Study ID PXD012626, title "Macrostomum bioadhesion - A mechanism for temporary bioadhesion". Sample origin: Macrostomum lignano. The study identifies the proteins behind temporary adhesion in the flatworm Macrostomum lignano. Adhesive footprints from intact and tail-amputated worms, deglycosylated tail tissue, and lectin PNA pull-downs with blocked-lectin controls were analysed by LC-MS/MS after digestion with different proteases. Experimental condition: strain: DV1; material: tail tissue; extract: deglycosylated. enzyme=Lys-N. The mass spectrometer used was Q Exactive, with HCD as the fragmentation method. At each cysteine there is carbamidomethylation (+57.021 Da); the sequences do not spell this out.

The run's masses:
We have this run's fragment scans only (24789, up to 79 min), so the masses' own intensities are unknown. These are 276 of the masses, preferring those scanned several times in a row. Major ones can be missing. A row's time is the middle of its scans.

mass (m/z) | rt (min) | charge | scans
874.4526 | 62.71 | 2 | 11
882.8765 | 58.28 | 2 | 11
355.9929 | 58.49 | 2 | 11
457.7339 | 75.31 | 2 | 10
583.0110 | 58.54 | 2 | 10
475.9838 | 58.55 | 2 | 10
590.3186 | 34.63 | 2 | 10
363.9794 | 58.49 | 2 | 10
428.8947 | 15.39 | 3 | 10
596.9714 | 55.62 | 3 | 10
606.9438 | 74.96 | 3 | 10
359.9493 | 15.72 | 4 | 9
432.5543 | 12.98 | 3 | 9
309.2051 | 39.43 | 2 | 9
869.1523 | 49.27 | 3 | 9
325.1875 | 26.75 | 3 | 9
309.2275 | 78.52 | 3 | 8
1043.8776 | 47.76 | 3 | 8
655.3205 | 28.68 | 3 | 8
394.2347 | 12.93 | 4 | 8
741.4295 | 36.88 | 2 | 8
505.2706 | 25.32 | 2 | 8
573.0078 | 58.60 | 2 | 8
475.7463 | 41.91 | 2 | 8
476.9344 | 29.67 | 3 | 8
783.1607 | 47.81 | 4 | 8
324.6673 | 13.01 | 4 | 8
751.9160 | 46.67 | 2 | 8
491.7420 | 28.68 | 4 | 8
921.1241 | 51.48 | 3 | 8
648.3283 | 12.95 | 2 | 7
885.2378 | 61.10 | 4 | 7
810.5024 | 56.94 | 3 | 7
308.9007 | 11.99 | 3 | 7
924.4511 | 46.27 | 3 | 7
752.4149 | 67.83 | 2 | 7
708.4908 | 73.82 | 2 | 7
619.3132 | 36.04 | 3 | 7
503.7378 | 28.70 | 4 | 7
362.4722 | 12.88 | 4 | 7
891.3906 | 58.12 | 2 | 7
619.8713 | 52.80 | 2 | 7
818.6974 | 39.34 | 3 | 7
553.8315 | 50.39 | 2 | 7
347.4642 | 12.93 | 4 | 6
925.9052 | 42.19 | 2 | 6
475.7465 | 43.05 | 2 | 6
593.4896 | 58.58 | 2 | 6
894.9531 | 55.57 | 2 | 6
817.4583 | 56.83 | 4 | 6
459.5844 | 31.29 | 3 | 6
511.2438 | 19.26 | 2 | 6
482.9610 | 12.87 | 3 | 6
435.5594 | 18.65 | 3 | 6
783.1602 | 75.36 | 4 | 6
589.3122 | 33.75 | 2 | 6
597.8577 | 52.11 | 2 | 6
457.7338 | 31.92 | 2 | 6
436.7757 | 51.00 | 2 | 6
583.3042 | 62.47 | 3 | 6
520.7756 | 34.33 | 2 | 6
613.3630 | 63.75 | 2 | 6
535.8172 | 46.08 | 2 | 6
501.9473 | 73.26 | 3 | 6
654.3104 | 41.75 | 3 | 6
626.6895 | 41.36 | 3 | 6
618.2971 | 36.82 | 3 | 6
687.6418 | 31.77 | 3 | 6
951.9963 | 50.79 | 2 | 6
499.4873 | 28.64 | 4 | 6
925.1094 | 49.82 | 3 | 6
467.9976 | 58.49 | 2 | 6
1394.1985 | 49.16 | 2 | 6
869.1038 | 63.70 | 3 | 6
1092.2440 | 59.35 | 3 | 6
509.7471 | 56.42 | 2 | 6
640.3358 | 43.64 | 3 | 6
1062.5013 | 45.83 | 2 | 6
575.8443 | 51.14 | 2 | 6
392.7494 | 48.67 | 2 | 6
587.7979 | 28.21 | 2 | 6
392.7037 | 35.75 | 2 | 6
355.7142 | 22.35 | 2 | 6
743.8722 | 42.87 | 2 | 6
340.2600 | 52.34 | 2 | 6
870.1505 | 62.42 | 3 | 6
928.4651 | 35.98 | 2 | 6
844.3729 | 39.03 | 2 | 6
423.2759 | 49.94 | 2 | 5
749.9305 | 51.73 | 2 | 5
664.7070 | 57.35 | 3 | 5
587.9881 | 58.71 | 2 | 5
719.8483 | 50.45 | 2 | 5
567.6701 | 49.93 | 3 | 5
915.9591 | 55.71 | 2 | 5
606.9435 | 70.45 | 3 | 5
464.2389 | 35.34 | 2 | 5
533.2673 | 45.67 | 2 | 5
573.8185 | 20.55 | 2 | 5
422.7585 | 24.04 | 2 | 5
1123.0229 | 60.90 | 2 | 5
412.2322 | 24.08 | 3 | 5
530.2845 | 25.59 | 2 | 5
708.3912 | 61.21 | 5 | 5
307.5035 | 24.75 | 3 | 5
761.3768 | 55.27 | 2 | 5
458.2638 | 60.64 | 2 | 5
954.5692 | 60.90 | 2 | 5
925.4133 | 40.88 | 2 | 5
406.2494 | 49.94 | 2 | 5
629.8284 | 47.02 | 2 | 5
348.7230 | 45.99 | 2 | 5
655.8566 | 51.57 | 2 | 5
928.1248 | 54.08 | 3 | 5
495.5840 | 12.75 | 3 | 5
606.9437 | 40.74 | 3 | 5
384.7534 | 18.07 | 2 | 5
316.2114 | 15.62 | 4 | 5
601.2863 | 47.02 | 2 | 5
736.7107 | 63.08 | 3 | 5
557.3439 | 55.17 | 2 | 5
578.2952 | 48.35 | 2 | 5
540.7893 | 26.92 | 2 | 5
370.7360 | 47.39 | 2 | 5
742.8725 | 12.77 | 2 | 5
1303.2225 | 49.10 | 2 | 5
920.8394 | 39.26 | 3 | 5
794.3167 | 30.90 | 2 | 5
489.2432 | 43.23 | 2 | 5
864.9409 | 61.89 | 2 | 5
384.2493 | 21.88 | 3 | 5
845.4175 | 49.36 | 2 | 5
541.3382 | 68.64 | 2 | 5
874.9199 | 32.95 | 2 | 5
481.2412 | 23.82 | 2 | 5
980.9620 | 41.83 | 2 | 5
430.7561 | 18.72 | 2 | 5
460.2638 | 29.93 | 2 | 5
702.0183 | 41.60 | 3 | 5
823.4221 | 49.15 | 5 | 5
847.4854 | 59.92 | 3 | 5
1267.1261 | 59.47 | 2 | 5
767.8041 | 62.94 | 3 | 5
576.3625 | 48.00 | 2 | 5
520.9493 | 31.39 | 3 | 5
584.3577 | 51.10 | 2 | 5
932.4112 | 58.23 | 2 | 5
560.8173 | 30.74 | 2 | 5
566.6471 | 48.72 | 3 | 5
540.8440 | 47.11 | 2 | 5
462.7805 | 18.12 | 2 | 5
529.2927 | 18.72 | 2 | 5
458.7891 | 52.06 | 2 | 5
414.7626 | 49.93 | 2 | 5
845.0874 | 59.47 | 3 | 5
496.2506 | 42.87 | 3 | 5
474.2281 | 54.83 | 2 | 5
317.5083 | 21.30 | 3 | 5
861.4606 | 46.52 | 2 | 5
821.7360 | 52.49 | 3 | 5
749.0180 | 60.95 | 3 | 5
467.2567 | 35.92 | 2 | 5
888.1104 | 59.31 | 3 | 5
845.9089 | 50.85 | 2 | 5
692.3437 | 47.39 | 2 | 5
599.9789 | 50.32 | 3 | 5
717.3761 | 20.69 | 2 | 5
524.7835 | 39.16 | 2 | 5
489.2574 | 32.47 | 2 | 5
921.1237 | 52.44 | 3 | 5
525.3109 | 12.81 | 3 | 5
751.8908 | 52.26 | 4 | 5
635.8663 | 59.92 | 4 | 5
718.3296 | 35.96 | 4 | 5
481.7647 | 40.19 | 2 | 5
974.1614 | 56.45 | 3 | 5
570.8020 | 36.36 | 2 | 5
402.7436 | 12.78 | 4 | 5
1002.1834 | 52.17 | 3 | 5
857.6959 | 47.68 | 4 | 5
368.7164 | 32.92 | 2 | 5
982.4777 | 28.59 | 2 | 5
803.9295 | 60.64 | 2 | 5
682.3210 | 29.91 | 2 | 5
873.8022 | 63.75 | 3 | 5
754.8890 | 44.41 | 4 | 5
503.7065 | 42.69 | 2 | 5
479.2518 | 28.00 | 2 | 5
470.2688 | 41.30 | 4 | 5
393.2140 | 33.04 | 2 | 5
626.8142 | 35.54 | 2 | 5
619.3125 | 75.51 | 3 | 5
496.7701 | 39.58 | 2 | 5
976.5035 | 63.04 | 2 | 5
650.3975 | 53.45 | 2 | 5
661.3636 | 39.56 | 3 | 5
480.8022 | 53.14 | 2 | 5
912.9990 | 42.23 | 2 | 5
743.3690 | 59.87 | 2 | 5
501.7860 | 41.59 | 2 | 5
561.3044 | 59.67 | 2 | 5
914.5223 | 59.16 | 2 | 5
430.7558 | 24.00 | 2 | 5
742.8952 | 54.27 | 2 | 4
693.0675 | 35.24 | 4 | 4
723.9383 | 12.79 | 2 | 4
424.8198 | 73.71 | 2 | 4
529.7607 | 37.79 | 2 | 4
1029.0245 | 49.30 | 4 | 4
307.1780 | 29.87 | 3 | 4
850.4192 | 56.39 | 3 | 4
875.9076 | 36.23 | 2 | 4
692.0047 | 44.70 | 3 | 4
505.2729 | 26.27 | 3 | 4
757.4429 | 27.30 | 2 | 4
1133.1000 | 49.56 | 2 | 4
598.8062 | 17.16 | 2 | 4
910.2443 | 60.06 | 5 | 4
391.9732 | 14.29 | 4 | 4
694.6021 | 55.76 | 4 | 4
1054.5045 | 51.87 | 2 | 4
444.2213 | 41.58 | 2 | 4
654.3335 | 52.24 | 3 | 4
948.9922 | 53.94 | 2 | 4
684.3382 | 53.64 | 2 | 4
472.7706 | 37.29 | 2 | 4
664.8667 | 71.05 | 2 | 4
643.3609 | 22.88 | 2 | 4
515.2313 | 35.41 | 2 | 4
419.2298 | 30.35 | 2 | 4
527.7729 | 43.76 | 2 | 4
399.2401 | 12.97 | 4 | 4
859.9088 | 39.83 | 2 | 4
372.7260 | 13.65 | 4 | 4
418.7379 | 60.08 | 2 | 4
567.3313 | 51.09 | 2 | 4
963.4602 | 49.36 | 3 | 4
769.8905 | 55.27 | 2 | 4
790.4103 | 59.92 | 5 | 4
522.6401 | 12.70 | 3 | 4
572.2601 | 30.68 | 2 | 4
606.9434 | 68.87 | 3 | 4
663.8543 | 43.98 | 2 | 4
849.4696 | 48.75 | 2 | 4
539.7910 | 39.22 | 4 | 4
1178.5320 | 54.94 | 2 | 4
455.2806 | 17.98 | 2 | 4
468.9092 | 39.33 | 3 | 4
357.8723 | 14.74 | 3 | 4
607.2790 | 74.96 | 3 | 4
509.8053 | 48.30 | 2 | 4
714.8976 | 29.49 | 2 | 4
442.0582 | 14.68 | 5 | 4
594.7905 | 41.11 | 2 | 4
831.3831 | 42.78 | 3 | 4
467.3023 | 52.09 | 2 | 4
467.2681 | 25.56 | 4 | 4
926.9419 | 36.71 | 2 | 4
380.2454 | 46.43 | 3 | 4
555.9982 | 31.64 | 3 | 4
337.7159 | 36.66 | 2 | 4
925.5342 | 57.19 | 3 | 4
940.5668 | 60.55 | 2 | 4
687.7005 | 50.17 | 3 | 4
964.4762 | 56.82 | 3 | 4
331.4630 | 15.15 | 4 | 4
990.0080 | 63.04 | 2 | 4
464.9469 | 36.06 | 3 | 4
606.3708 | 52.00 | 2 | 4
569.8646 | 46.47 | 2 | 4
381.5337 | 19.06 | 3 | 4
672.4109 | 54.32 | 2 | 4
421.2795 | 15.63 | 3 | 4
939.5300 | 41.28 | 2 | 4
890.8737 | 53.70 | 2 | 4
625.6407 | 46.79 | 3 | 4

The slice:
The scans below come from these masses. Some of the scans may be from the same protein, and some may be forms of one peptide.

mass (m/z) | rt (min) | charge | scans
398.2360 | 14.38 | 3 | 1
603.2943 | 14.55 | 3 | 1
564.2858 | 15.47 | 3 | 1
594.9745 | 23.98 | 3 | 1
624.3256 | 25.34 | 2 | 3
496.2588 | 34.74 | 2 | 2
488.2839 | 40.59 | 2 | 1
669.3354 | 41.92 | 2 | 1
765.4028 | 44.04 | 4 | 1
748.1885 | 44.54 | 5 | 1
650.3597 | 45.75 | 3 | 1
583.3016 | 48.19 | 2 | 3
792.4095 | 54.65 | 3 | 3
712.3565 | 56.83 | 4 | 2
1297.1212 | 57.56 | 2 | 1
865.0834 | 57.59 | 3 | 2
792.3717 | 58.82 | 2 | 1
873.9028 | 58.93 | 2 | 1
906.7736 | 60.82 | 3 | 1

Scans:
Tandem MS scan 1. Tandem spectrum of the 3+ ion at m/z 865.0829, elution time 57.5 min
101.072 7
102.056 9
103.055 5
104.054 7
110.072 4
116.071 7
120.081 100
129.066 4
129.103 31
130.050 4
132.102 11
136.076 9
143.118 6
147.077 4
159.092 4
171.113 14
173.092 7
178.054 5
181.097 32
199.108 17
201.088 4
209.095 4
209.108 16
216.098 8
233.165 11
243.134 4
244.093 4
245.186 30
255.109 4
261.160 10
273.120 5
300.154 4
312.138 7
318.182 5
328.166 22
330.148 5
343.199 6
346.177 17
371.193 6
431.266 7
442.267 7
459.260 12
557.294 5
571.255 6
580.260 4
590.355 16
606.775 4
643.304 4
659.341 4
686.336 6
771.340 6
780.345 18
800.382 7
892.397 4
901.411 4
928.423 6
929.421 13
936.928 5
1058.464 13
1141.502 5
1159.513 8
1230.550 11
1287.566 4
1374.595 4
Interpreted peaks: y1 = 132.102, y2 = 245.186, y5 = 590.355, b3 = 343.199, b4 = 442.267, b5 = 557.294, b6 = 686.336, b7 = 800.382, b8 = 929.421, b9 = 1058.464, b10 = 1159.513, b10++ = 580.260, b11 = 1230.550, b12 = 1287.566, b13 = 1374.595, b15++ = 780.345, b17++ = 901.411, b18++ = 936.928, b10-H2O = 1141.502, b10-H2O++ = 571.255, b11-H2O++ = 606.775, b15-H2O++ = 771.340, b17-H2O++ = 892.397, AG internal = 129.066, GI-CO internal = 143.118, GI internal = 171.113, TA internal = 173.092, PT-H2O internal = 181.097, PT internal = 199.108, EA internal = 201.088, SQ internal = 216.098, FL-CO internal = 233.165, IE internal = 243.134, EN internal = 244.093, GSQ-H2O internal = 255.109, FL internal = 261.160, GSQ internal = 273.120, GIE internal = 300.154, MPT-H2O internal = 312.138, PTF-H2O internal = 328.166, MPT internal = 330.148, PTF internal = 346.177, GIEA internal = 371.193, PTFL internal = 459.260, imm(Q) = 101.072, imm(E) = 102.056, imm(M) = 104.054, imm(F) = 120.081
Sequence: KVDVDENEETAGSQGIEAMPTFLL
Est. probability: 99%
From: Thioredoxin (BOX15_Mlig015572g1, A0A267H3K2)

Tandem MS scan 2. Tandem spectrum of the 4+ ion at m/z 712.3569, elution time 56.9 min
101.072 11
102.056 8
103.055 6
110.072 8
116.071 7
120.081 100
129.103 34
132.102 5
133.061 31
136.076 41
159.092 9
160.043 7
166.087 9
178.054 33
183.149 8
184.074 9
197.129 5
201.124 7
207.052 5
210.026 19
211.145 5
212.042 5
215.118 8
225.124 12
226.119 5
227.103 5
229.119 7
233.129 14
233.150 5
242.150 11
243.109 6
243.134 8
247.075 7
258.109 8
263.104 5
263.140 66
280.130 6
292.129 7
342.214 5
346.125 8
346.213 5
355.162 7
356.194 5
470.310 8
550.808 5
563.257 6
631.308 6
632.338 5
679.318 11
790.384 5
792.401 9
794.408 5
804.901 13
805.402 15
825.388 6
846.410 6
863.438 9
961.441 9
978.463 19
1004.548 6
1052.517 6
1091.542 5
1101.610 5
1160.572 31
Interpreted peaks: y1 = 133.061, y2 = 280.130, y5 = 679.318, y6 = 792.401, y7 = 863.438, y8 = 978.463, y9 = 1091.542, b3 = 342.214, b4 = 470.310, b9++ = 550.808, b10++ = 632.338, b13++ = 804.901, y2-NH3 = 263.104, y7-NH3 = 846.410, y8-NH3 = 961.441, b2-NH3 = 226.119, TED internal = 346.125, PEQ internal = 355.162, PEQYL internal = 631.308, imm(Q) = 101.072, imm(E) = 102.056, imm(F) = 120.081, imm(Y) = 136.076, b13++ 13C = 805.402
Sequence: KNVKPEQYLYTEDFLDAIRDQFN
Est. probability: 99%
From: isocitrate dehydrogenase (NADP(+)) (A0A1I8IEN0)

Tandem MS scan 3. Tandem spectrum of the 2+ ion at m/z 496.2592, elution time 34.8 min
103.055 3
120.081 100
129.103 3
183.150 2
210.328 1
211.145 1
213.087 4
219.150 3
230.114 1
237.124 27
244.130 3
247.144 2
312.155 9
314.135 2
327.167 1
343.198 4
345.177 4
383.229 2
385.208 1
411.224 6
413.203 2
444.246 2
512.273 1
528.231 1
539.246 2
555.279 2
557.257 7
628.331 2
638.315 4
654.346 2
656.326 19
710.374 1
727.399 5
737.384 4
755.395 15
Interpreted peaks: y2 = 237.124, b2 = 244.130, b3 = 345.177, b5 = 557.257, b6 = 656.326, b7 = 755.395, b3-H2O = 327.167, b5-H2O = 539.246, b6-H2O = 638.315, b7-H2O = 737.384, a6 = 628.331, a7 = 727.399, PD internal = 213.087, VF-CO internal = 219.150, VF internal = 247.144, PDV internal = 312.155, DTP internal = 314.135, PDVV internal = 411.224, TPDV internal = 413.203, imm(F) = 120.081
Sequence: KDTPDVVFA
Est. probability: 99%
From: Thioredoxin (BOX15_Mlig015572g1, A0A267H3K2)

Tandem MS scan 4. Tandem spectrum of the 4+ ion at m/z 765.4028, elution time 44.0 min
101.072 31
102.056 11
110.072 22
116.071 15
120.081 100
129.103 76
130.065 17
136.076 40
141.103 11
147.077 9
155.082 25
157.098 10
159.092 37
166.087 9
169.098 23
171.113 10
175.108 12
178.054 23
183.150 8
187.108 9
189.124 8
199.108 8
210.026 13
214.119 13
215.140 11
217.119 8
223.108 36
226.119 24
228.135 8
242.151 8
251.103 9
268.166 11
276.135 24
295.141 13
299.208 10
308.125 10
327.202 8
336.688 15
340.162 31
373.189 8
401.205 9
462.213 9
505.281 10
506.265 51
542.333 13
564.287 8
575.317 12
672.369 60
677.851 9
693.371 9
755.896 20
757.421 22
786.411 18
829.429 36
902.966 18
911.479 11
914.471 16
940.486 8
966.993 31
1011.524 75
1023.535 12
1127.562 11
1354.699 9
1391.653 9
Interpreted peaks: y5 = 575.317, y6 = 672.369, y6++ = 336.688, y7 = 786.411, y9 = 914.471, y10 = 1011.524, y10++ = 506.265, b5 = 542.333, b14++ = 755.896, b15++ = 829.429, b16++ = 902.966, b17++ = 966.993, b18++ = 1023.535, PGA internal = 226.119, LPG internal = 268.166, PGAN internal = 340.162, imm(Q) = 101.072, imm(E) = 102.056, imm(F) = 120.081
Sequence: KATLQPGAGQCRLEFFQLPGANPTVERA at M+2
Est. probability: 90%
From: Glyoxalase domain-containing protein 4 (A0A1I8IK83)

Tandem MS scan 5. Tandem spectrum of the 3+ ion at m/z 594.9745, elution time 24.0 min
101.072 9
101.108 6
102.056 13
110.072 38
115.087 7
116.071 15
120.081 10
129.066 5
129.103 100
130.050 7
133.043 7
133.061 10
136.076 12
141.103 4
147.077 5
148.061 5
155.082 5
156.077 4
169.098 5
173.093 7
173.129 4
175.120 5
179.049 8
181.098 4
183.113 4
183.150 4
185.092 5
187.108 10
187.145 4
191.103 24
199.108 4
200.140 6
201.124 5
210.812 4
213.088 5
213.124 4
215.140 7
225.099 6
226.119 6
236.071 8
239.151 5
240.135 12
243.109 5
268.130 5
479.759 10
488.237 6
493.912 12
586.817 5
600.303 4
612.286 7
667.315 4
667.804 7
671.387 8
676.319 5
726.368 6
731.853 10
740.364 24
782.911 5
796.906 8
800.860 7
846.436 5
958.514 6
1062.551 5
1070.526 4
Interpreted peaks: y2 = 191.103, y7 = 846.436, y9 = 1070.526, b5 = 600.303, b12++ = 740.364, b13++ = 796.906, y2-H2O = 173.093, b2-H2O = 239.151, b2-NH3 = 240.135, b12-NH3++ = 731.853, a1 = 101.108, imm(Q) = 101.072, imm(E) = 102.056, imm(H) = 110.072
Sequence: KQVDELSHQREEITA
Est. probability: 90%
From: Reverse transcriptase (A0A1I8HXB3)

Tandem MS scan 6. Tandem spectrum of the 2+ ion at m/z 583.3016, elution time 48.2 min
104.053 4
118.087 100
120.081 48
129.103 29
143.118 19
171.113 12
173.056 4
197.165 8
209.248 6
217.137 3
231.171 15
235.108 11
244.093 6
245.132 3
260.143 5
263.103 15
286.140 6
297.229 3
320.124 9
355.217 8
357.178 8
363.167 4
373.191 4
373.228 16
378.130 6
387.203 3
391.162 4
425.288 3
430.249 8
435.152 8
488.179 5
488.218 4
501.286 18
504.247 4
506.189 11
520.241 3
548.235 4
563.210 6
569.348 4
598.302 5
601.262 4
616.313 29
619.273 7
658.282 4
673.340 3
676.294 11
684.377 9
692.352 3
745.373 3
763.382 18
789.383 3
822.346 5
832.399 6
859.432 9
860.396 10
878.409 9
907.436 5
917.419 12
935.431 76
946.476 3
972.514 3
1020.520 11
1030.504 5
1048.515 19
Interpreted peaks: y1 = 118.087, y2 = 231.171, b2 = 260.143, b3 = 373.228, b4 = 430.249, b5 = 501.286, b6 = 616.313, b7 = 763.382, b8 = 878.409, b9 = 935.431, b10 = 1048.515, b3-H2O = 355.217, b6-H2O = 598.302, b7-H2O = 745.373, b7-H2O++ = 373.191, b8-H2O = 860.396, b9-H2O = 917.419, b10-H2O = 1030.504, a9 = 907.436, a10 = 1020.520, LG-CO internal = 143.118, LG internal = 171.113, DG internal = 173.056, ML-CO internal = 217.137, DF-CO internal = 235.108, GAD internal = 244.093, ML internal = 245.132, DF internal = 263.103, DGL internal = 286.140, FDG internal = 320.124, LGAD internal = 357.178, DFD internal = 378.130, GADF internal = 391.162, DFDG internal = 435.152, imm(M) = 104.053, imm(F) = 120.081
Sequence: KMLGADFDGLV
Est. probability: 99%
From: Thioredoxin (BOX15_Mlig015572g1, A0A267H3K2)

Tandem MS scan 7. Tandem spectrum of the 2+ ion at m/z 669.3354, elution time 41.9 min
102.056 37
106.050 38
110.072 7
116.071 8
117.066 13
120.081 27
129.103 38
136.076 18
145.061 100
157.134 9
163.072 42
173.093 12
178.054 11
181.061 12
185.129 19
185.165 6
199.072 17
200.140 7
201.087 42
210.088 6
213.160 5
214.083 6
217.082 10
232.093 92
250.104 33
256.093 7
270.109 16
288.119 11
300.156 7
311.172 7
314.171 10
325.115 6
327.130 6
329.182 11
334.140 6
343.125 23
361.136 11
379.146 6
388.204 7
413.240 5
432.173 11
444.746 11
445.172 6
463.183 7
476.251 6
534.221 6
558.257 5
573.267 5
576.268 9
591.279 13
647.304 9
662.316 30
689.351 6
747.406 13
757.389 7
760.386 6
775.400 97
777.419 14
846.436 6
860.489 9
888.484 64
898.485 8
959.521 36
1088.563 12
Interpreted peaks: y1 = 106.050, y2 = 163.072, y3 = 250.104, y4 = 379.146, b2 = 200.140, b3 = 329.182, b4 = 476.251, b5 = 591.279, b6 = 662.316, b7 = 775.400, b7++ = 388.204, b8 = 888.484, b8++ = 444.746, b9 = 959.521, b10 = 1088.563, y2-H2O = 145.061, y3-H2O = 232.093, y4-H2O = 361.136, y5-H2O = 432.173, b3-H2O = 311.172, b5-H2O = 573.267, b7-H2O = 757.389, a7 = 747.406, a8 = 860.489, AL-CO internal = 157.134, AE-CO internal = 173.093, AL internal = 185.129, ES-H2O internal = 199.072, AE internal = 201.087, ES internal = 217.082, AES-H2O internal = 270.109, AES internal = 288.119, DAL internal = 300.156, LAE internal = 314.171, FDA internal = 334.140, DALL internal = 413.240, AEFD internal = 463.183, imm(E) = 102.056, imm(F) = 120.081
Sequence: KAEFDALLAESGS
Est. probability: 99%
From: Thioredoxin (BOX15_Mlig015572g1, A0A267H3K2)

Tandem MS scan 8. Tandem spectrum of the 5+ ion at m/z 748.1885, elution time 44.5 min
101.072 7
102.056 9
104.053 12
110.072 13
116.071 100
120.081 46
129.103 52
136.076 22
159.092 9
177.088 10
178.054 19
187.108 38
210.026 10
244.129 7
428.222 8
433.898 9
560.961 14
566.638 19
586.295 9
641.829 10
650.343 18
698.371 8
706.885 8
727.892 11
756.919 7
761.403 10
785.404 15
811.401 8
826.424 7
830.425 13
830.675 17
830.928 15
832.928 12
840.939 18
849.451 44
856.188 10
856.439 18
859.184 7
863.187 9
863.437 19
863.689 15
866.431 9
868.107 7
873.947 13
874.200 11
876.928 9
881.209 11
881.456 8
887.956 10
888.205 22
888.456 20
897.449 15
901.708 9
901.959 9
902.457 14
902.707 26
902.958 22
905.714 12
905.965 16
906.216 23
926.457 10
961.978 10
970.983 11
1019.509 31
Interpreted peaks: y1 = 116.071, y2 = 187.108, y14++ = 832.928, y15++ = 897.449, y16++ = 970.983, y17++ = 1019.509, b2 = 244.129, b12++ = 650.343, b12+++ = 433.898, b13++ = 706.885, b16++ = 849.451, b16+++ = 566.638, y16-H2O++ = 961.978, b12-NH3++ = 641.829, b13-NH3++ = 698.371, b16-NH3++ = 840.939, imm(Q) = 101.072, imm(E) = 102.056, imm(M) = 104.053, imm(F) = 120.081, imm(Y) = 136.076
Sequence: KDTSARLQRAGDLVADPFEISTIRREDYNMVAP at M+2
Est. probability: 90%
From: Uncharacterized protein (BOX15_Mlig030939g1, A0A267EEY4)

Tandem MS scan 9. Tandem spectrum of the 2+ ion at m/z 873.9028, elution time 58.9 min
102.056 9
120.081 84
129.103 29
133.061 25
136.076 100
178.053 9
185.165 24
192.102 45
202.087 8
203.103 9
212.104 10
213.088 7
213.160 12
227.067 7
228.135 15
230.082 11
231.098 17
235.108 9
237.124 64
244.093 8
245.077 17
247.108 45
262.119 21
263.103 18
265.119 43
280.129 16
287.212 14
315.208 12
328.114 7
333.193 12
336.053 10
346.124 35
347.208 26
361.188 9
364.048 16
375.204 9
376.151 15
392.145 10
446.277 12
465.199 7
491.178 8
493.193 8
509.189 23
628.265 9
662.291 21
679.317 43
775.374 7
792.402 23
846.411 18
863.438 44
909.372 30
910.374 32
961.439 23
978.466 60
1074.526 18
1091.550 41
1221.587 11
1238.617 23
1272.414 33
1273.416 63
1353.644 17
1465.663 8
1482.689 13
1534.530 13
Relative to scan 2, the neutral mass is about 1099.61 Da lighter. The peaks in common include that scan's y1, y2, y5, y6, y7, y8 and y9.
Interpreted peaks: y1 = 133.061, y2 = 280.129, y5 = 679.317, y6 = 792.402, y7 = 863.438, y8 = 978.466, y9 = 1091.550, y10 = 1238.617, y11 = 1353.644, y12 = 1482.689, b2 = 265.119, b4 = 509.189, y2-H2O = 262.119, y2-NH3 = 263.103, y5-NH3 = 662.291, y6-NH3 = 775.374, y7-NH3 = 846.411, y8-NH3 = 961.439, y9-NH3 = 1074.526, y10-NH3 = 1221.587, y12-NH3 = 1465.663, b2-H2O = 247.108, b3-H2O = 376.151, b4-H2O = 491.178, a2 = 237.124, TE-CO internal = 203.103, TE-H2O internal = 213.088, ED-H2O internal = 227.067, TE internal = 231.098, DQ internal = 244.093, ED internal = 245.077, TED-H2O internal = 328.114, TED internal = 346.124, EDF internal = 392.145, TEDF internal = 493.193, imm(E) = 102.056, imm(F) = 120.081, imm(Y) = 136.076
Sequence: YTEDFLDAIRDQFN
Est. probability: 99%
From: isocitrate dehydrogenase (NADP(+)) (A0A1I8IEN0)

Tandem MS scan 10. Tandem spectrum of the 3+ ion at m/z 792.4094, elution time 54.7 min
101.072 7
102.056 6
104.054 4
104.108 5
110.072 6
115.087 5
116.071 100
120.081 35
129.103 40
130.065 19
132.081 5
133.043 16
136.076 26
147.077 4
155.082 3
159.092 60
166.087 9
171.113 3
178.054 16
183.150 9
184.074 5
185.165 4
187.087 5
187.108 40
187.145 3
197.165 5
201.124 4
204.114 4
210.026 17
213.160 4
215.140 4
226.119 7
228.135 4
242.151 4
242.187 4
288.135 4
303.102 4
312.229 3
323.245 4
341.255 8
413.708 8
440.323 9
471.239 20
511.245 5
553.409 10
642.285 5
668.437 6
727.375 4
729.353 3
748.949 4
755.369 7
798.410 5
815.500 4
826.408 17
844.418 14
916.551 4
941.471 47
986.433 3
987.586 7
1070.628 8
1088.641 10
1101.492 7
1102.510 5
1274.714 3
Interpreted peaks: y1 = 116.071, y2 = 187.108, y7 = 844.418, y8 = 941.471, y8++ = 471.239, y9 = 1101.492, b2 = 242.187, b3 = 341.255, b4 = 440.323, b5 = 553.409, b6 = 668.437, b7 = 815.500, b8 = 916.551, b9 = 987.586, b10 = 1088.641, b11 = 1274.714, b3-H2O = 323.245, b10-H2O = 1070.628, LV-CO internal = 185.165, LV internal = 213.160, TW internal = 288.135, LVV internal = 312.229, PPCR internal = 511.245, PPCRM internal = 642.285, PCRMIA internal = 729.353, PPCRMI internal = 755.369, imm(M) = 104.054, imm(F) = 120.081, imm(C(cam)) = 133.043, imm(W) = 159.092
Sequence: KLVVIDFTATWCPPCRMIAP
Est. probability: 99%
From: Thioredoxin (BOX15_Mlig015572g1, A0A267H3K2)

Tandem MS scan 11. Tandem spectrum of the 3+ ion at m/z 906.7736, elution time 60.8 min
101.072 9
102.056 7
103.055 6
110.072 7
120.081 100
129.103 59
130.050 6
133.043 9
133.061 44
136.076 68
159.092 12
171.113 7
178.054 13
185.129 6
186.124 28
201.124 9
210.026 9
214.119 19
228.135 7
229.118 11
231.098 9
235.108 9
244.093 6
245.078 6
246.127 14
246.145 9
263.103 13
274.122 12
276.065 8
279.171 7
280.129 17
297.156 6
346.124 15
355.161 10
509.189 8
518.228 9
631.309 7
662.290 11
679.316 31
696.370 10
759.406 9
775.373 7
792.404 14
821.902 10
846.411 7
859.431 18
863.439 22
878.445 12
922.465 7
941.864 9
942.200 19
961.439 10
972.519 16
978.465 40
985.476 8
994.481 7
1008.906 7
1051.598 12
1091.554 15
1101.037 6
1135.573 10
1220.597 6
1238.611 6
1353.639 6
Compared with scan 2, this peptide measures about 128.10 Da lighter. Recurring here: that scan's y1, y2, y5, y6, y7, y8 and y9. Moved by the same mass: that scan's b3 to 214.119 (b2 here).
Interpreted peaks: y1 = 133.061, y2 = 280.129, y5 = 679.316, y6 = 792.404, y7 = 863.439, y8 = 978.465, y9 = 1091.554, y10 = 1238.611, y11 = 1353.639, b2 = 214.119, b6 = 696.370, b7 = 859.431, b8 = 972.519, b9 = 1135.573, y2-NH3 = 263.103, y5-NH3 = 662.290, y6-NH3 = 775.373, y7-NH3 = 846.411, y8-NH3 = 961.439, y10-H2O = 1220.597, a2 = 186.124, AI internal = 185.129, LD-CO internal = 201.124, LD internal = 229.118, TE internal = 231.098, DQ internal = 244.093, ED internal = 245.078, TED internal = 346.124, PEQ internal = 355.161, YTED internal = 509.189, PEQY internal = 518.228, PEQYL internal = 631.309, imm(Q) = 101.072, imm(E) = 102.056, imm(F) = 120.081, imm(Y) = 136.076
Sequence: NVKPEQYLYTEDFLDAIRDQFN
Est. probability: 99%
From: isocitrate dehydrogenase (NADP(+)) (A0A1I8IEN0)

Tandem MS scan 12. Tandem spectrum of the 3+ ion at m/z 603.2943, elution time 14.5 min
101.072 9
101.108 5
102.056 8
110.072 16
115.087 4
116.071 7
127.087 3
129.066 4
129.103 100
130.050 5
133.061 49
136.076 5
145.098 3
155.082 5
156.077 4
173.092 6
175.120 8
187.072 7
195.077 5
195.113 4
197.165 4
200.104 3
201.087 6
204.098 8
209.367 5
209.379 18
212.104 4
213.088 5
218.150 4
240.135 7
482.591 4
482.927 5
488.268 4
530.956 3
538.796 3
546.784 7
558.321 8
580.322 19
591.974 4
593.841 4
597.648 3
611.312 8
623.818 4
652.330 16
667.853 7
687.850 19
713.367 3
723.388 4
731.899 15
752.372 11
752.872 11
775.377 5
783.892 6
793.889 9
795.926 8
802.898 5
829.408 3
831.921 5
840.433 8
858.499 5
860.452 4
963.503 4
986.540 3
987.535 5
Interpreted peaks: y1 = 133.061, y2 = 204.098, b2++ = 129.103, b14++ = 546.784, b16++ = 623.818, b17++ = 652.330, b18++ = 687.850, b19++ = 752.372, b20++ = 802.898, y2-NH3 = 187.072, b20-H2O++ = 793.889, b21-H2O++ = 829.408, a1 = 101.108, GP-CO internal = 127.087, GA internal = 129.066, TA-CO internal = 145.098, GP internal = 155.082, TA internal = 173.092, AE internal = 201.087, GPG internal = 212.104, imm(Q) = 101.072, imm(E) = 102.056, b19++ 13C = 752.872
Sequence: KKGPGGQGGPGGGGPGGAETAN
Est. probability: 90%
From: Dynein light intermediate chain (BOX15_Mlig032465g2, A0A267EUZ8)

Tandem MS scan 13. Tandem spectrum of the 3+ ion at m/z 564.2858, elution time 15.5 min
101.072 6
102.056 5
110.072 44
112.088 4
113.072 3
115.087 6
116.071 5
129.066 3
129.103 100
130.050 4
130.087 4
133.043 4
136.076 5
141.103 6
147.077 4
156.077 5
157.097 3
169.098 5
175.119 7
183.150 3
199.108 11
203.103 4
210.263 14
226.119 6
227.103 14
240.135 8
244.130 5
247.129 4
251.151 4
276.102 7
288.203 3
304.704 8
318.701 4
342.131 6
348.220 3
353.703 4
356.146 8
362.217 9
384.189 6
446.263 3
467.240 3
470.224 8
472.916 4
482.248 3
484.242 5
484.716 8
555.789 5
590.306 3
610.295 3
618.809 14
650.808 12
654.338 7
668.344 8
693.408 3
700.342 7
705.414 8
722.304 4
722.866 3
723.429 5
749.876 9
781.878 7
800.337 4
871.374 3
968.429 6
Interpreted peaks: y2 = 247.129, y3 = 384.189, y6 = 800.337, y7 = 871.374, y8 = 968.429, y8++ = 484.716, y13++ = 781.878, b5++ = 318.701, b6 = 723.429, b6++ = 362.217, b8++ = 446.263, b10++ = 590.306, b11++ = 654.338, b12++ = 722.866, b6-H2O = 705.414, b6-NH3++ = 353.703, PACQQH internal = 722.304, imm(Q) = 101.072, imm(H) = 110.072, imm(R-NH3) = 112.088, imm(C(cam)) = 133.043
Sequence: KTRHLSPACQQHLD
Est. probability: 99%
From: Uncharacterized protein (BOX15_Mlig006671g2, A0A267DR17)

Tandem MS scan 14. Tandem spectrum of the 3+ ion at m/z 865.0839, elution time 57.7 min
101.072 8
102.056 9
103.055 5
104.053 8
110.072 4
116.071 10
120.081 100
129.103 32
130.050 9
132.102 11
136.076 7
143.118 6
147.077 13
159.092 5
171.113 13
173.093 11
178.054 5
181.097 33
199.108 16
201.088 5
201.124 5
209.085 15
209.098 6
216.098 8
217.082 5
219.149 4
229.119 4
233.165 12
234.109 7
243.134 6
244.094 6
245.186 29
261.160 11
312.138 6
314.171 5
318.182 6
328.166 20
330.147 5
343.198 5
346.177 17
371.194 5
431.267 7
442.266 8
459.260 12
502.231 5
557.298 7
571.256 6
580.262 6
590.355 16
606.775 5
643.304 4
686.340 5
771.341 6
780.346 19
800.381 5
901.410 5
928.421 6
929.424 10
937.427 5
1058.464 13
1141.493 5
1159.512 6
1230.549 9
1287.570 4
Same precursor as scan 1 and at about the same time. Recurring here: that scan's b10++, b11, b12, b15++, b17++, y1, y2 and y5.
Interpreted peaks: y1 = 132.102, y2 = 245.186, y5 = 590.355, b3 = 343.198, b4 = 442.266, b5 = 557.298, b6 = 686.340, b7 = 800.381, b8 = 929.424, b9 = 1058.464, b10 = 1159.512, b10++ = 580.262, b11 = 1230.549, b12 = 1287.570, b15++ = 780.346, b17++ = 901.410, b10-H2O = 1141.493, b10-H2O++ = 571.256, b11-H2O++ = 606.775, b15-H2O++ = 771.341, b18-NH3++ = 928.421, GI-CO internal = 143.118, GI internal = 171.113, TA internal = 173.093, PT-H2O internal = 181.097, PT internal = 199.108, EA internal = 201.088, SQ internal = 216.098, FL-CO internal = 233.165, IE internal = 243.134, EN internal = 244.094, FL internal = 261.160, MPT-H2O internal = 312.138, VDV internal = 314.171, PTF-H2O internal = 328.166, MPT internal = 330.147, PTF internal = 346.177, GIEA internal = 371.194, PTFL internal = 459.260, imm(Q) = 101.072, imm(E) = 102.056, imm(M) = 104.053, imm(F) = 120.081
Sequence: KVDVDENEETAGSQGIEAMPTFLL
Est. probability: 99%
From: Thioredoxin (BOX15_Mlig015572g1, A0A267H3K2)

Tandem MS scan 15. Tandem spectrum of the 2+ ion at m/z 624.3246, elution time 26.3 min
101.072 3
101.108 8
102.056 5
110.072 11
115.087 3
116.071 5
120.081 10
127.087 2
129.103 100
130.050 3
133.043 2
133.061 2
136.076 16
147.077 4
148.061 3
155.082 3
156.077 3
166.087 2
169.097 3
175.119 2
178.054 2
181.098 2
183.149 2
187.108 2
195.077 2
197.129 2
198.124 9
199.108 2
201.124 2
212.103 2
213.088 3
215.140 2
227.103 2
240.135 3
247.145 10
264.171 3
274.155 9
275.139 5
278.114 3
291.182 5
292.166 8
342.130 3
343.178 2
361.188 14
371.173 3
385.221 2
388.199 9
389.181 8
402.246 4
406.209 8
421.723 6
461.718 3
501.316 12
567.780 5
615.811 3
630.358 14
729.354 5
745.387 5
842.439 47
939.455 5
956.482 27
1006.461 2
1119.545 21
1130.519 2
Interpreted peaks: y3 = 402.246, y4 = 501.316, y5 = 630.358, y6 = 745.387, y7 = 842.439, y7++ = 421.723, y8 = 956.482, y9 = 1119.545, b2 = 292.166, b3 = 406.209, y3-NH3 = 385.221, y8-NH3 = 939.455, b2-H2O = 274.155, b2-NH3 = 275.139, b3-H2O = 388.199, b3-NH3 = 389.181, a1 = 101.108, a2 = 264.171, precursor-NH3++ = 615.811, NP internal = 212.103, PD internal = 213.088, YN internal = 278.114, PDE internal = 342.130, imm(E) = 102.056, imm(Y) = 136.076
Sequence: KYNPDEVRNL
Est. probability: 99%
From: Eukaryotic translation initiation factor 4C (A0A1I8HGH2)

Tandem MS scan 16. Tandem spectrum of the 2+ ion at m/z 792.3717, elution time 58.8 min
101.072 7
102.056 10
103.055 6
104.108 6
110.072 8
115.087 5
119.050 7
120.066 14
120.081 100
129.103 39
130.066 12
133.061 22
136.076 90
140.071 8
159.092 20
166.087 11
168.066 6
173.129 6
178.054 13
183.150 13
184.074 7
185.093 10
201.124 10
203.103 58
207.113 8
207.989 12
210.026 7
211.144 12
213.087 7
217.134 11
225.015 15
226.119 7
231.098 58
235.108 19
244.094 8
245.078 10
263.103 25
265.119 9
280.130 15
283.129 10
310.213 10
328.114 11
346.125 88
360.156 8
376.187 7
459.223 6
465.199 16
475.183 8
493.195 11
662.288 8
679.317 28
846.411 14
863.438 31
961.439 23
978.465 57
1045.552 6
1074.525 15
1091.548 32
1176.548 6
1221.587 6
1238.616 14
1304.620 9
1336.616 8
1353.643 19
Against scan 9, this peptide measures about 163.06 Da lighter. The peaks in common include scan 9's y1, y2, y5, y7, y8, y9, y10 and y11. Shifted by that mass: scan 9's b4 to 346.125 (b3 here).
Interpreted peaks: y1 = 133.061, y2 = 280.130, y5 = 679.317, y7 = 863.438, y8 = 978.465, y9 = 1091.548, y10 = 1238.616, y11 = 1353.643, b2 = 231.098, b3 = 346.125, b4 = 493.195, b10 = 1176.548, b11 = 1304.620, y2-NH3 = 263.103, y5-NH3 = 662.288, y7-NH3 = 846.411, y8-NH3 = 961.439, y9-NH3 = 1074.525, y10-NH3 = 1221.587, y11-NH3 = 1336.616, b2-H2O = 213.087, b3-H2O = 328.114, b4-H2O = 475.183, a2 = 203.103, a4 = 465.199, DQ internal = 244.094, ED internal = 245.078, DFL internal = 376.187, imm(Q) = 101.072, imm(E) = 102.056, imm(F) = 120.081
Sequence: TEDFLDAIRDQFN
Est. probability: 99%
From: isocitrate dehydrogenase (NADP(+)) (A0A1I8IEN0)

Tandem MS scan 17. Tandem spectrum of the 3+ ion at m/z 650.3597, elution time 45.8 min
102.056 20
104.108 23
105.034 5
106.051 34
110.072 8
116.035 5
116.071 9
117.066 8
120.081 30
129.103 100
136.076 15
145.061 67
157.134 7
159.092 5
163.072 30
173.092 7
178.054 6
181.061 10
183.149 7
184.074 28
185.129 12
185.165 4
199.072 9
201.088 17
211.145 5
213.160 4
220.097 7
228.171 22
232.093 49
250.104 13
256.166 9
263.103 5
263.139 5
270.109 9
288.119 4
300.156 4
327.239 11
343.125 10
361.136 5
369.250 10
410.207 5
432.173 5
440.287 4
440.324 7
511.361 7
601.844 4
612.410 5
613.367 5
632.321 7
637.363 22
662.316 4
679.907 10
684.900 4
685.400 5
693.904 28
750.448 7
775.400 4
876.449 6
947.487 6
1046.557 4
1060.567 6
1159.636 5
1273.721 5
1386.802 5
Relative to scan 7, the neutral mass is about 611.40 Da heavier. Recurring here: scan 7's y1, y2 and y3. Shifted by that mass, divided by the ion's charge: scan 7's b6 to 1273.721 (b12 here), b7 to 1386.802 (b13 here), b7++ to 693.904 (b13++ here), b8++ to 750.448 (b14++ here).
Interpreted peaks: y1 = 106.051, y2 = 163.072, y3 = 250.104, b2 = 228.171, b3 = 327.239, b4 = 440.324, b5 = 511.361, b6 = 612.410, b11++ = 601.844, b12 = 1273.721, b12++ = 637.363, b13 = 1386.802, b13++ = 693.904, b14++ = 750.448, y2-H2O = 145.061, y3-H2O = 232.093, y4-H2O = 361.136, y5-H2O = 432.173, b2-NH3 = 211.145, b13-H2O++ = 684.900, LA-CO internal = 157.134, AT internal = 173.092, LA internal = 185.129, VL-CO internal = 185.165, AE internal = 201.088, VL internal = 213.160, FD internal = 263.103, AES-H2O internal = 270.109, AES internal = 288.119, DAL internal = 300.156, ALLA internal = 369.250, imm(E) = 102.056, imm(F) = 120.081, b13-H2O++ 13C = 685.400
Sequence: VKVLATKAEFDALLAESGS
Est. probability: 99%
From: Thioredoxin (BOX15_Mlig015572g1, A0A267H3K2)

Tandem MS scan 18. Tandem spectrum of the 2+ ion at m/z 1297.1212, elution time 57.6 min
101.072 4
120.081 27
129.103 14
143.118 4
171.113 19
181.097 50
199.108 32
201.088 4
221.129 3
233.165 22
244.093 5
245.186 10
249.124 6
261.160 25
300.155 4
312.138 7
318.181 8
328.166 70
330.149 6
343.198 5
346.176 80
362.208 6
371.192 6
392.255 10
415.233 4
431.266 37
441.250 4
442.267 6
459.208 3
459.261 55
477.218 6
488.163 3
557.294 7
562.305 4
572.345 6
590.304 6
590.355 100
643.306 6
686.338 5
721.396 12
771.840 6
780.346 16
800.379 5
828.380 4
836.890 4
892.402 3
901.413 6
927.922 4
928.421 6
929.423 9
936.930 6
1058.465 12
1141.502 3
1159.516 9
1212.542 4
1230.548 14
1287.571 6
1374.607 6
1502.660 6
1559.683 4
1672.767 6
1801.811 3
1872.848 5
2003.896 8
The same neutral mass as scan 1, at another charge and at about the same time. The peaks in common include scan 1's b11, b12, b13, b15++, b17++, b18++, y2 and y5.
Interpreted peaks: y2 = 245.186, y3 = 392.255, y5 = 590.355, y6 = 721.396, b3 = 343.198, b4 = 442.267, b5 = 557.294, b6 = 686.338, b7 = 800.379, b8 = 929.423, b9 = 1058.465, b10 = 1159.516, b11 = 1230.548, b12 = 1287.571, b13 = 1374.607, b14 = 1502.660, b15 = 1559.683, b15++ = 780.346, b16 = 1672.767, b16++ = 836.890, b17 = 1801.811, b17++ = 901.413, b18 = 1872.848, b18++ = 936.930, b19 = 2003.896, y5-H2O = 572.345, b10-H2O = 1141.502, b11-H2O = 1212.542, b15-NH3++ = 771.840, b16-NH3++ = 828.380, b17-H2O++ = 892.402, b18-H2O++ = 927.922, b18-NH3++ = 928.421, GI-CO internal = 143.118, GI internal = 171.113, PT-H2O internal = 181.097, PT internal = 199.108, EA internal = 201.088, TF-CO internal = 221.129, FL-CO internal = 233.165, EN internal = 244.093, TF internal = 249.124, FL internal = 261.160, GIE internal = 300.155, MPT-H2O internal = 312.138, PTF-H2O internal = 328.166, MPT internal = 330.149, PTF internal = 346.176, TFL internal = 362.208, GIEA internal = 371.192, PTFL internal = 459.261, MPTF internal = 477.218, DENE internal = 488.163, imm(Q) = 101.072, imm(F) = 120.081
Sequence: KVDVDENEETAGSQGIEAMPTFLL
Est. probability: 99%
From: Thioredoxin (BOX15_Mlig015572g1, A0A267H3K2)

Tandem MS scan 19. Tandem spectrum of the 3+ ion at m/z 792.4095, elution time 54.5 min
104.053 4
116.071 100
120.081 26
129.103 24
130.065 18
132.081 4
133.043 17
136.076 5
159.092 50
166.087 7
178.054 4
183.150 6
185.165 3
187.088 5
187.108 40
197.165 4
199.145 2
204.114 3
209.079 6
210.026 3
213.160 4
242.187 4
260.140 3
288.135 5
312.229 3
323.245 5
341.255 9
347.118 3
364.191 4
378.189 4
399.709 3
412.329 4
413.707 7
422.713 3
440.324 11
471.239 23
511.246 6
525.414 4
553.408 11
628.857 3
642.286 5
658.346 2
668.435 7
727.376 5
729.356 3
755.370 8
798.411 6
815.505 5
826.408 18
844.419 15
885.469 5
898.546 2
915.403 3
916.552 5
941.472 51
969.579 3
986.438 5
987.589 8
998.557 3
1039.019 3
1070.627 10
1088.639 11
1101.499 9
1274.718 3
Same precursor as scan 10 and at about the same time. Recurring here: that scan's b10, b11, y1, y2, y7, y8, y8++ and y9.
Interpreted peaks: y1 = 116.071, y2 = 187.108, y7 = 844.419, y7++ = 422.713, y8 = 941.472, y8++ = 471.239, y9 = 1101.499, b2 = 242.187, b3 = 341.255, b4 = 440.324, b5 = 553.408, b6 = 668.435, b7 = 815.505, b8 = 916.552, b9 = 987.589, b10 = 1088.639, b11 = 1274.718, b3-H2O = 323.245, b8-H2O = 898.546, b9-H2O = 969.579, b10-H2O = 1070.627, b11-H2O++ = 628.857, a4 = 412.329, a5 = 525.414, LV-CO internal = 185.165, VV internal = 199.145, LV internal = 213.160, TW-CO internal = 260.140, TW internal = 288.135, LVV internal = 312.229, WC internal = 347.118, PPCR internal = 511.246, PPCRM internal = 642.286, PCRMIA internal = 729.356, PPCRMI internal = 755.370, imm(M) = 104.053, imm(F) = 120.081, imm(C(cam)) = 133.043, imm(W) = 159.092
Sequence: KLVVIDFTATWCPPCRMIAP
Est. probability: 99%
From: Thioredoxin (BOX15_Mlig015572g1, A0A267H3K2)

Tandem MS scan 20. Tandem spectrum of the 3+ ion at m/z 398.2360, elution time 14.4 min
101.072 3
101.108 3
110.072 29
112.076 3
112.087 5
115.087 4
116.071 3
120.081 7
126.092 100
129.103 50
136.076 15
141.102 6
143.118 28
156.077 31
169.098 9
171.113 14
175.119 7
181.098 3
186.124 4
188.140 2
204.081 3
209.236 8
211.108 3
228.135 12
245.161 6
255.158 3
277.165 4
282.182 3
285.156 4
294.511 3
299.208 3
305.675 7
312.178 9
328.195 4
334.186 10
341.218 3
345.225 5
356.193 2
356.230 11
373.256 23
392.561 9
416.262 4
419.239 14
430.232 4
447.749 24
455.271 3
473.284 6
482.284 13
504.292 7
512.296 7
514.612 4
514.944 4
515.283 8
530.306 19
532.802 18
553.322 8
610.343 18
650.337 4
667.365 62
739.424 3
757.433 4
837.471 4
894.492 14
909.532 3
Interpreted peaks: y4 = 482.284, y5 = 553.322, y5++ = 277.165, y9++ = 504.292, y10++ = 532.802, b2 = 186.124, y2-H2O = 171.113, b2-NH3 = 169.098, b6-NH3++ = 312.178, a1 = 101.108, precursor-NH3+++ = 392.561, imm(Q) = 101.072, imm(H) = 110.072, imm(R-NH3) = 112.087
Sequence: KGVNIQARHAV
Est. probability: 85%
From: Kinesin-like protein 6 (A0A1I8IKH8)

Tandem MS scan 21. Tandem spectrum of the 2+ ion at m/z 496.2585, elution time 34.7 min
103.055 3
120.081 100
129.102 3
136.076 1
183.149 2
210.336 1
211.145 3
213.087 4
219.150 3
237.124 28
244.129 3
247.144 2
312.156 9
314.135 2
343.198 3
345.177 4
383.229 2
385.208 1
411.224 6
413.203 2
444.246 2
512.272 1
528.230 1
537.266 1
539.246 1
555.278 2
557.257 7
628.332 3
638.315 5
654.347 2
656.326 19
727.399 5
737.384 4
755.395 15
Same precursor as scan 3 and at about the same time. Shared peaks include that scan's b2, b3, b5, b6, b7 and y2.
Interpreted peaks: y2 = 237.124, b2 = 244.129, b3 = 345.177, b5 = 557.257, b6 = 656.326, b7 = 755.395, b5-H2O = 539.246, b6-H2O = 638.315, b7-H2O = 737.384, a6 = 628.332, a7 = 727.399, PD internal = 213.087, VF-CO internal = 219.150, VF internal = 247.144, PDV internal = 312.156, DTP internal = 314.135, PDVV internal = 411.224, TPDV internal = 413.203, imm(F) = 120.081
Sequence: KDTPDVVFA
Est. probability: 99%
From: Thioredoxin (BOX15_Mlig015572g1, A0A267H3K2)

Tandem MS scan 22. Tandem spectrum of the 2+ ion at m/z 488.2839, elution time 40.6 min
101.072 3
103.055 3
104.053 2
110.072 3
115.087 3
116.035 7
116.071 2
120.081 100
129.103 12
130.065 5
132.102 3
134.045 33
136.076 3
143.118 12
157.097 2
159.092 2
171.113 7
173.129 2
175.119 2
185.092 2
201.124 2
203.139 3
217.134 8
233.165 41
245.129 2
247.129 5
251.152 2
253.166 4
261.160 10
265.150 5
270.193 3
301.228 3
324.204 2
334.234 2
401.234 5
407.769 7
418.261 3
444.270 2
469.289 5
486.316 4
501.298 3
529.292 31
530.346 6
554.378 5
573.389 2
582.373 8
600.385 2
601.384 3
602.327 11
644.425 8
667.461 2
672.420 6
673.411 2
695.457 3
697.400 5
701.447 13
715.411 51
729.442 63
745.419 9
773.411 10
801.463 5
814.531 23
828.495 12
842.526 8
Interpreted peaks: y1 = 134.045, y2 = 247.129, y6 = 602.327, y7 = 715.411, y8 = 828.495, b2 = 261.160, b4 = 530.346, b5 = 601.384, b6 = 672.420, b7 = 729.442, b8 = 842.526, y1-H2O = 116.035, y7-H2O = 697.400, a2 = 233.165, a5 = 573.389, a6 = 644.425, a7 = 701.447, a8 = 814.531, GL-CO internal = 143.118, GL internal = 171.113, IR internal = 270.193, imm(F) = 120.081
Sequence: FLIRAAGLD
Est. probability: 99%
From: Uncharacterized protein (BOX15_Mlig030939g1, A0A267EEY4)

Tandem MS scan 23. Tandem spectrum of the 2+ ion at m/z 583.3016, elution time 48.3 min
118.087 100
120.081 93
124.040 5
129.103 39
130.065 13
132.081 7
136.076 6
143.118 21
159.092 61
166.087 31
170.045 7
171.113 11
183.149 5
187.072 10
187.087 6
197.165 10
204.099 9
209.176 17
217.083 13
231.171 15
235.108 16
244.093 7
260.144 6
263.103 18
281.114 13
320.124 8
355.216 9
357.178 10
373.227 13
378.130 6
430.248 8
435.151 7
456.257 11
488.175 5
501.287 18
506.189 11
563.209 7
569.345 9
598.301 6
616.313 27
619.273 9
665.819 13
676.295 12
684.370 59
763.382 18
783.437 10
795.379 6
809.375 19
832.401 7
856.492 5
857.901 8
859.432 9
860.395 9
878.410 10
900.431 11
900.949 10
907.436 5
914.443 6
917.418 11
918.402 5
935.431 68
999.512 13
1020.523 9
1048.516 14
The same precursor as scan 6 and at about the same time. The peaks in common include that scan's b5, b6, b7, b8, b9, b10, y1 and y2.
Interpreted peaks: y1 = 118.087, y2 = 231.171, b2 = 260.144, b3 = 373.227, b4 = 430.248, b5 = 501.287, b6 = 616.313, b7 = 763.382, b8 = 878.410, b9 = 935.431, b10 = 1048.516, b3-H2O = 355.216, b6-H2O = 598.301, b8-H2O = 860.395, b9-H2O = 917.418, b9-NH3 = 918.402, a9 = 907.436, a10 = 1020.523, LG-CO internal = 143.118, LG internal = 171.113, AD internal = 187.072, DF-CO internal = 235.108, GAD internal = 244.093, DF internal = 263.103, FDG internal = 320.124, LGAD internal = 357.178, DFD internal = 378.130, DFDG internal = 435.151, imm(F) = 120.081
Sequence: KMLGADFDGLV
Est. probability: 99%
From: Thioredoxin (BOX15_Mlig015572g1, A0A267H3K2)

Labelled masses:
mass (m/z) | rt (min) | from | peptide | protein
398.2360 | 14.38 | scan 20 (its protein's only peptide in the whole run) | KGVNIQARHAV | Kinesin-like protein 6 (A0A1I8IKH8) (rests on one peptide)
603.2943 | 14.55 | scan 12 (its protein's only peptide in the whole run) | KKGPGGQGGPGGGGPGGAETAN | Dynein light intermediate chain (A0A267EUZ8) (rests on one peptide)
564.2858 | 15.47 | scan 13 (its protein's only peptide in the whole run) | KTRHLSPACQQHLD | Uncharacterized protein (A0A267DR17) (rests on one peptide)
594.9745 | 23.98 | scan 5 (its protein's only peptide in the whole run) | KQVDELSHQREEITA | Reverse transcriptase (A0A1I8HXB3) (rests on one peptide)
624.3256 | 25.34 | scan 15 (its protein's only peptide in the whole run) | KYNPDEVRNL | Eukaryotic translation initiation factor 4C (A0A1I8HGH2) (rests on one peptide)
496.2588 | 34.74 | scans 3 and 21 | KDTPDVVFA | Thioredoxin (A0A267H3K2)
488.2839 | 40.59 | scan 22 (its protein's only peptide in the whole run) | FLIRAAGLD | Uncharacterized protein (A0A267EEY4) (rests on one peptide)
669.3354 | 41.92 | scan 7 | KAEFDALLAESGS | Thioredoxin (A0A267H3K2)
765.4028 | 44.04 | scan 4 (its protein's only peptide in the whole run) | KATLQPGAGQCRLEFFQLPGANPTVERA at M+2 | Glyoxalase domain-containing protein 4 (A0A1I8IK83) (rests on one peptide)
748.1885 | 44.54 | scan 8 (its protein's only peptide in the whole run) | KDTSARLQRAGDLVADPFEISTIRREDYNMVAP at M+2 | Uncharacterized protein (A0A267EEY4) (rests on one peptide)
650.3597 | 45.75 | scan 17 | VKVLATKAEFDALLAESGS | Thioredoxin (A0A267H3K2)
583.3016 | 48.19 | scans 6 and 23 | KMLGADFDGLV | Thioredoxin (A0A267H3K2)
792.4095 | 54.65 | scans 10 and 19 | KLVVIDFTATWCPPCRMIAP | Thioredoxin (A0A267H3K2)
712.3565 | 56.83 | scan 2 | KNVKPEQYLYTEDFLDAIRDQFN | isocitrate dehydrogenase (NADP(+)) (A0A1I8IEN0)
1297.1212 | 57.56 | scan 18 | KVDVDENEETAGSQGIEAMPTFLL | Thioredoxin (A0A267H3K2)
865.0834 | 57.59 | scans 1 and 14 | KVDVDENEETAGSQGIEAMPTFLL | Thioredoxin (A0A267H3K2)
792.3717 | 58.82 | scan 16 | TEDFLDAIRDQFN | isocitrate dehydrogenase (NADP(+)) (A0A1I8IEN0)
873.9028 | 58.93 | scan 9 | YTEDFLDAIRDQFN | isocitrate dehydrogenase (NADP(+)) (A0A1I8IEN0)
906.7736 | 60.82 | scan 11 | NVKPEQYLYTEDFLDAIRDQFN | isocitrate dehydrogenase (NADP(+)) (A0A1I8IEN0)

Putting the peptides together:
- Scans 1, 3, 6, 7, 10, 14, 17, 18, 19, 21 and 23: 6 peptides of Thioredoxin (BOX15_Mlig015572g1, A0A267H3K2). These scans cover residues 2-40, 47-79 and 88-98 of its 105 residues.
- Scans 2, 9, 11 and 16: 4 peptides of isocitrate dehydrogenase (NADP(+)) (A0A1I8IEN0). These scans cover residues 491-513 of its 832 residues.
- Scans 8 and 22: 2 peptides of Uncharacterized protein (BOX15_Mlig030939g1, A0A267EEY4). These scans cover residues 413-445 and 473-481 of its 528 residues.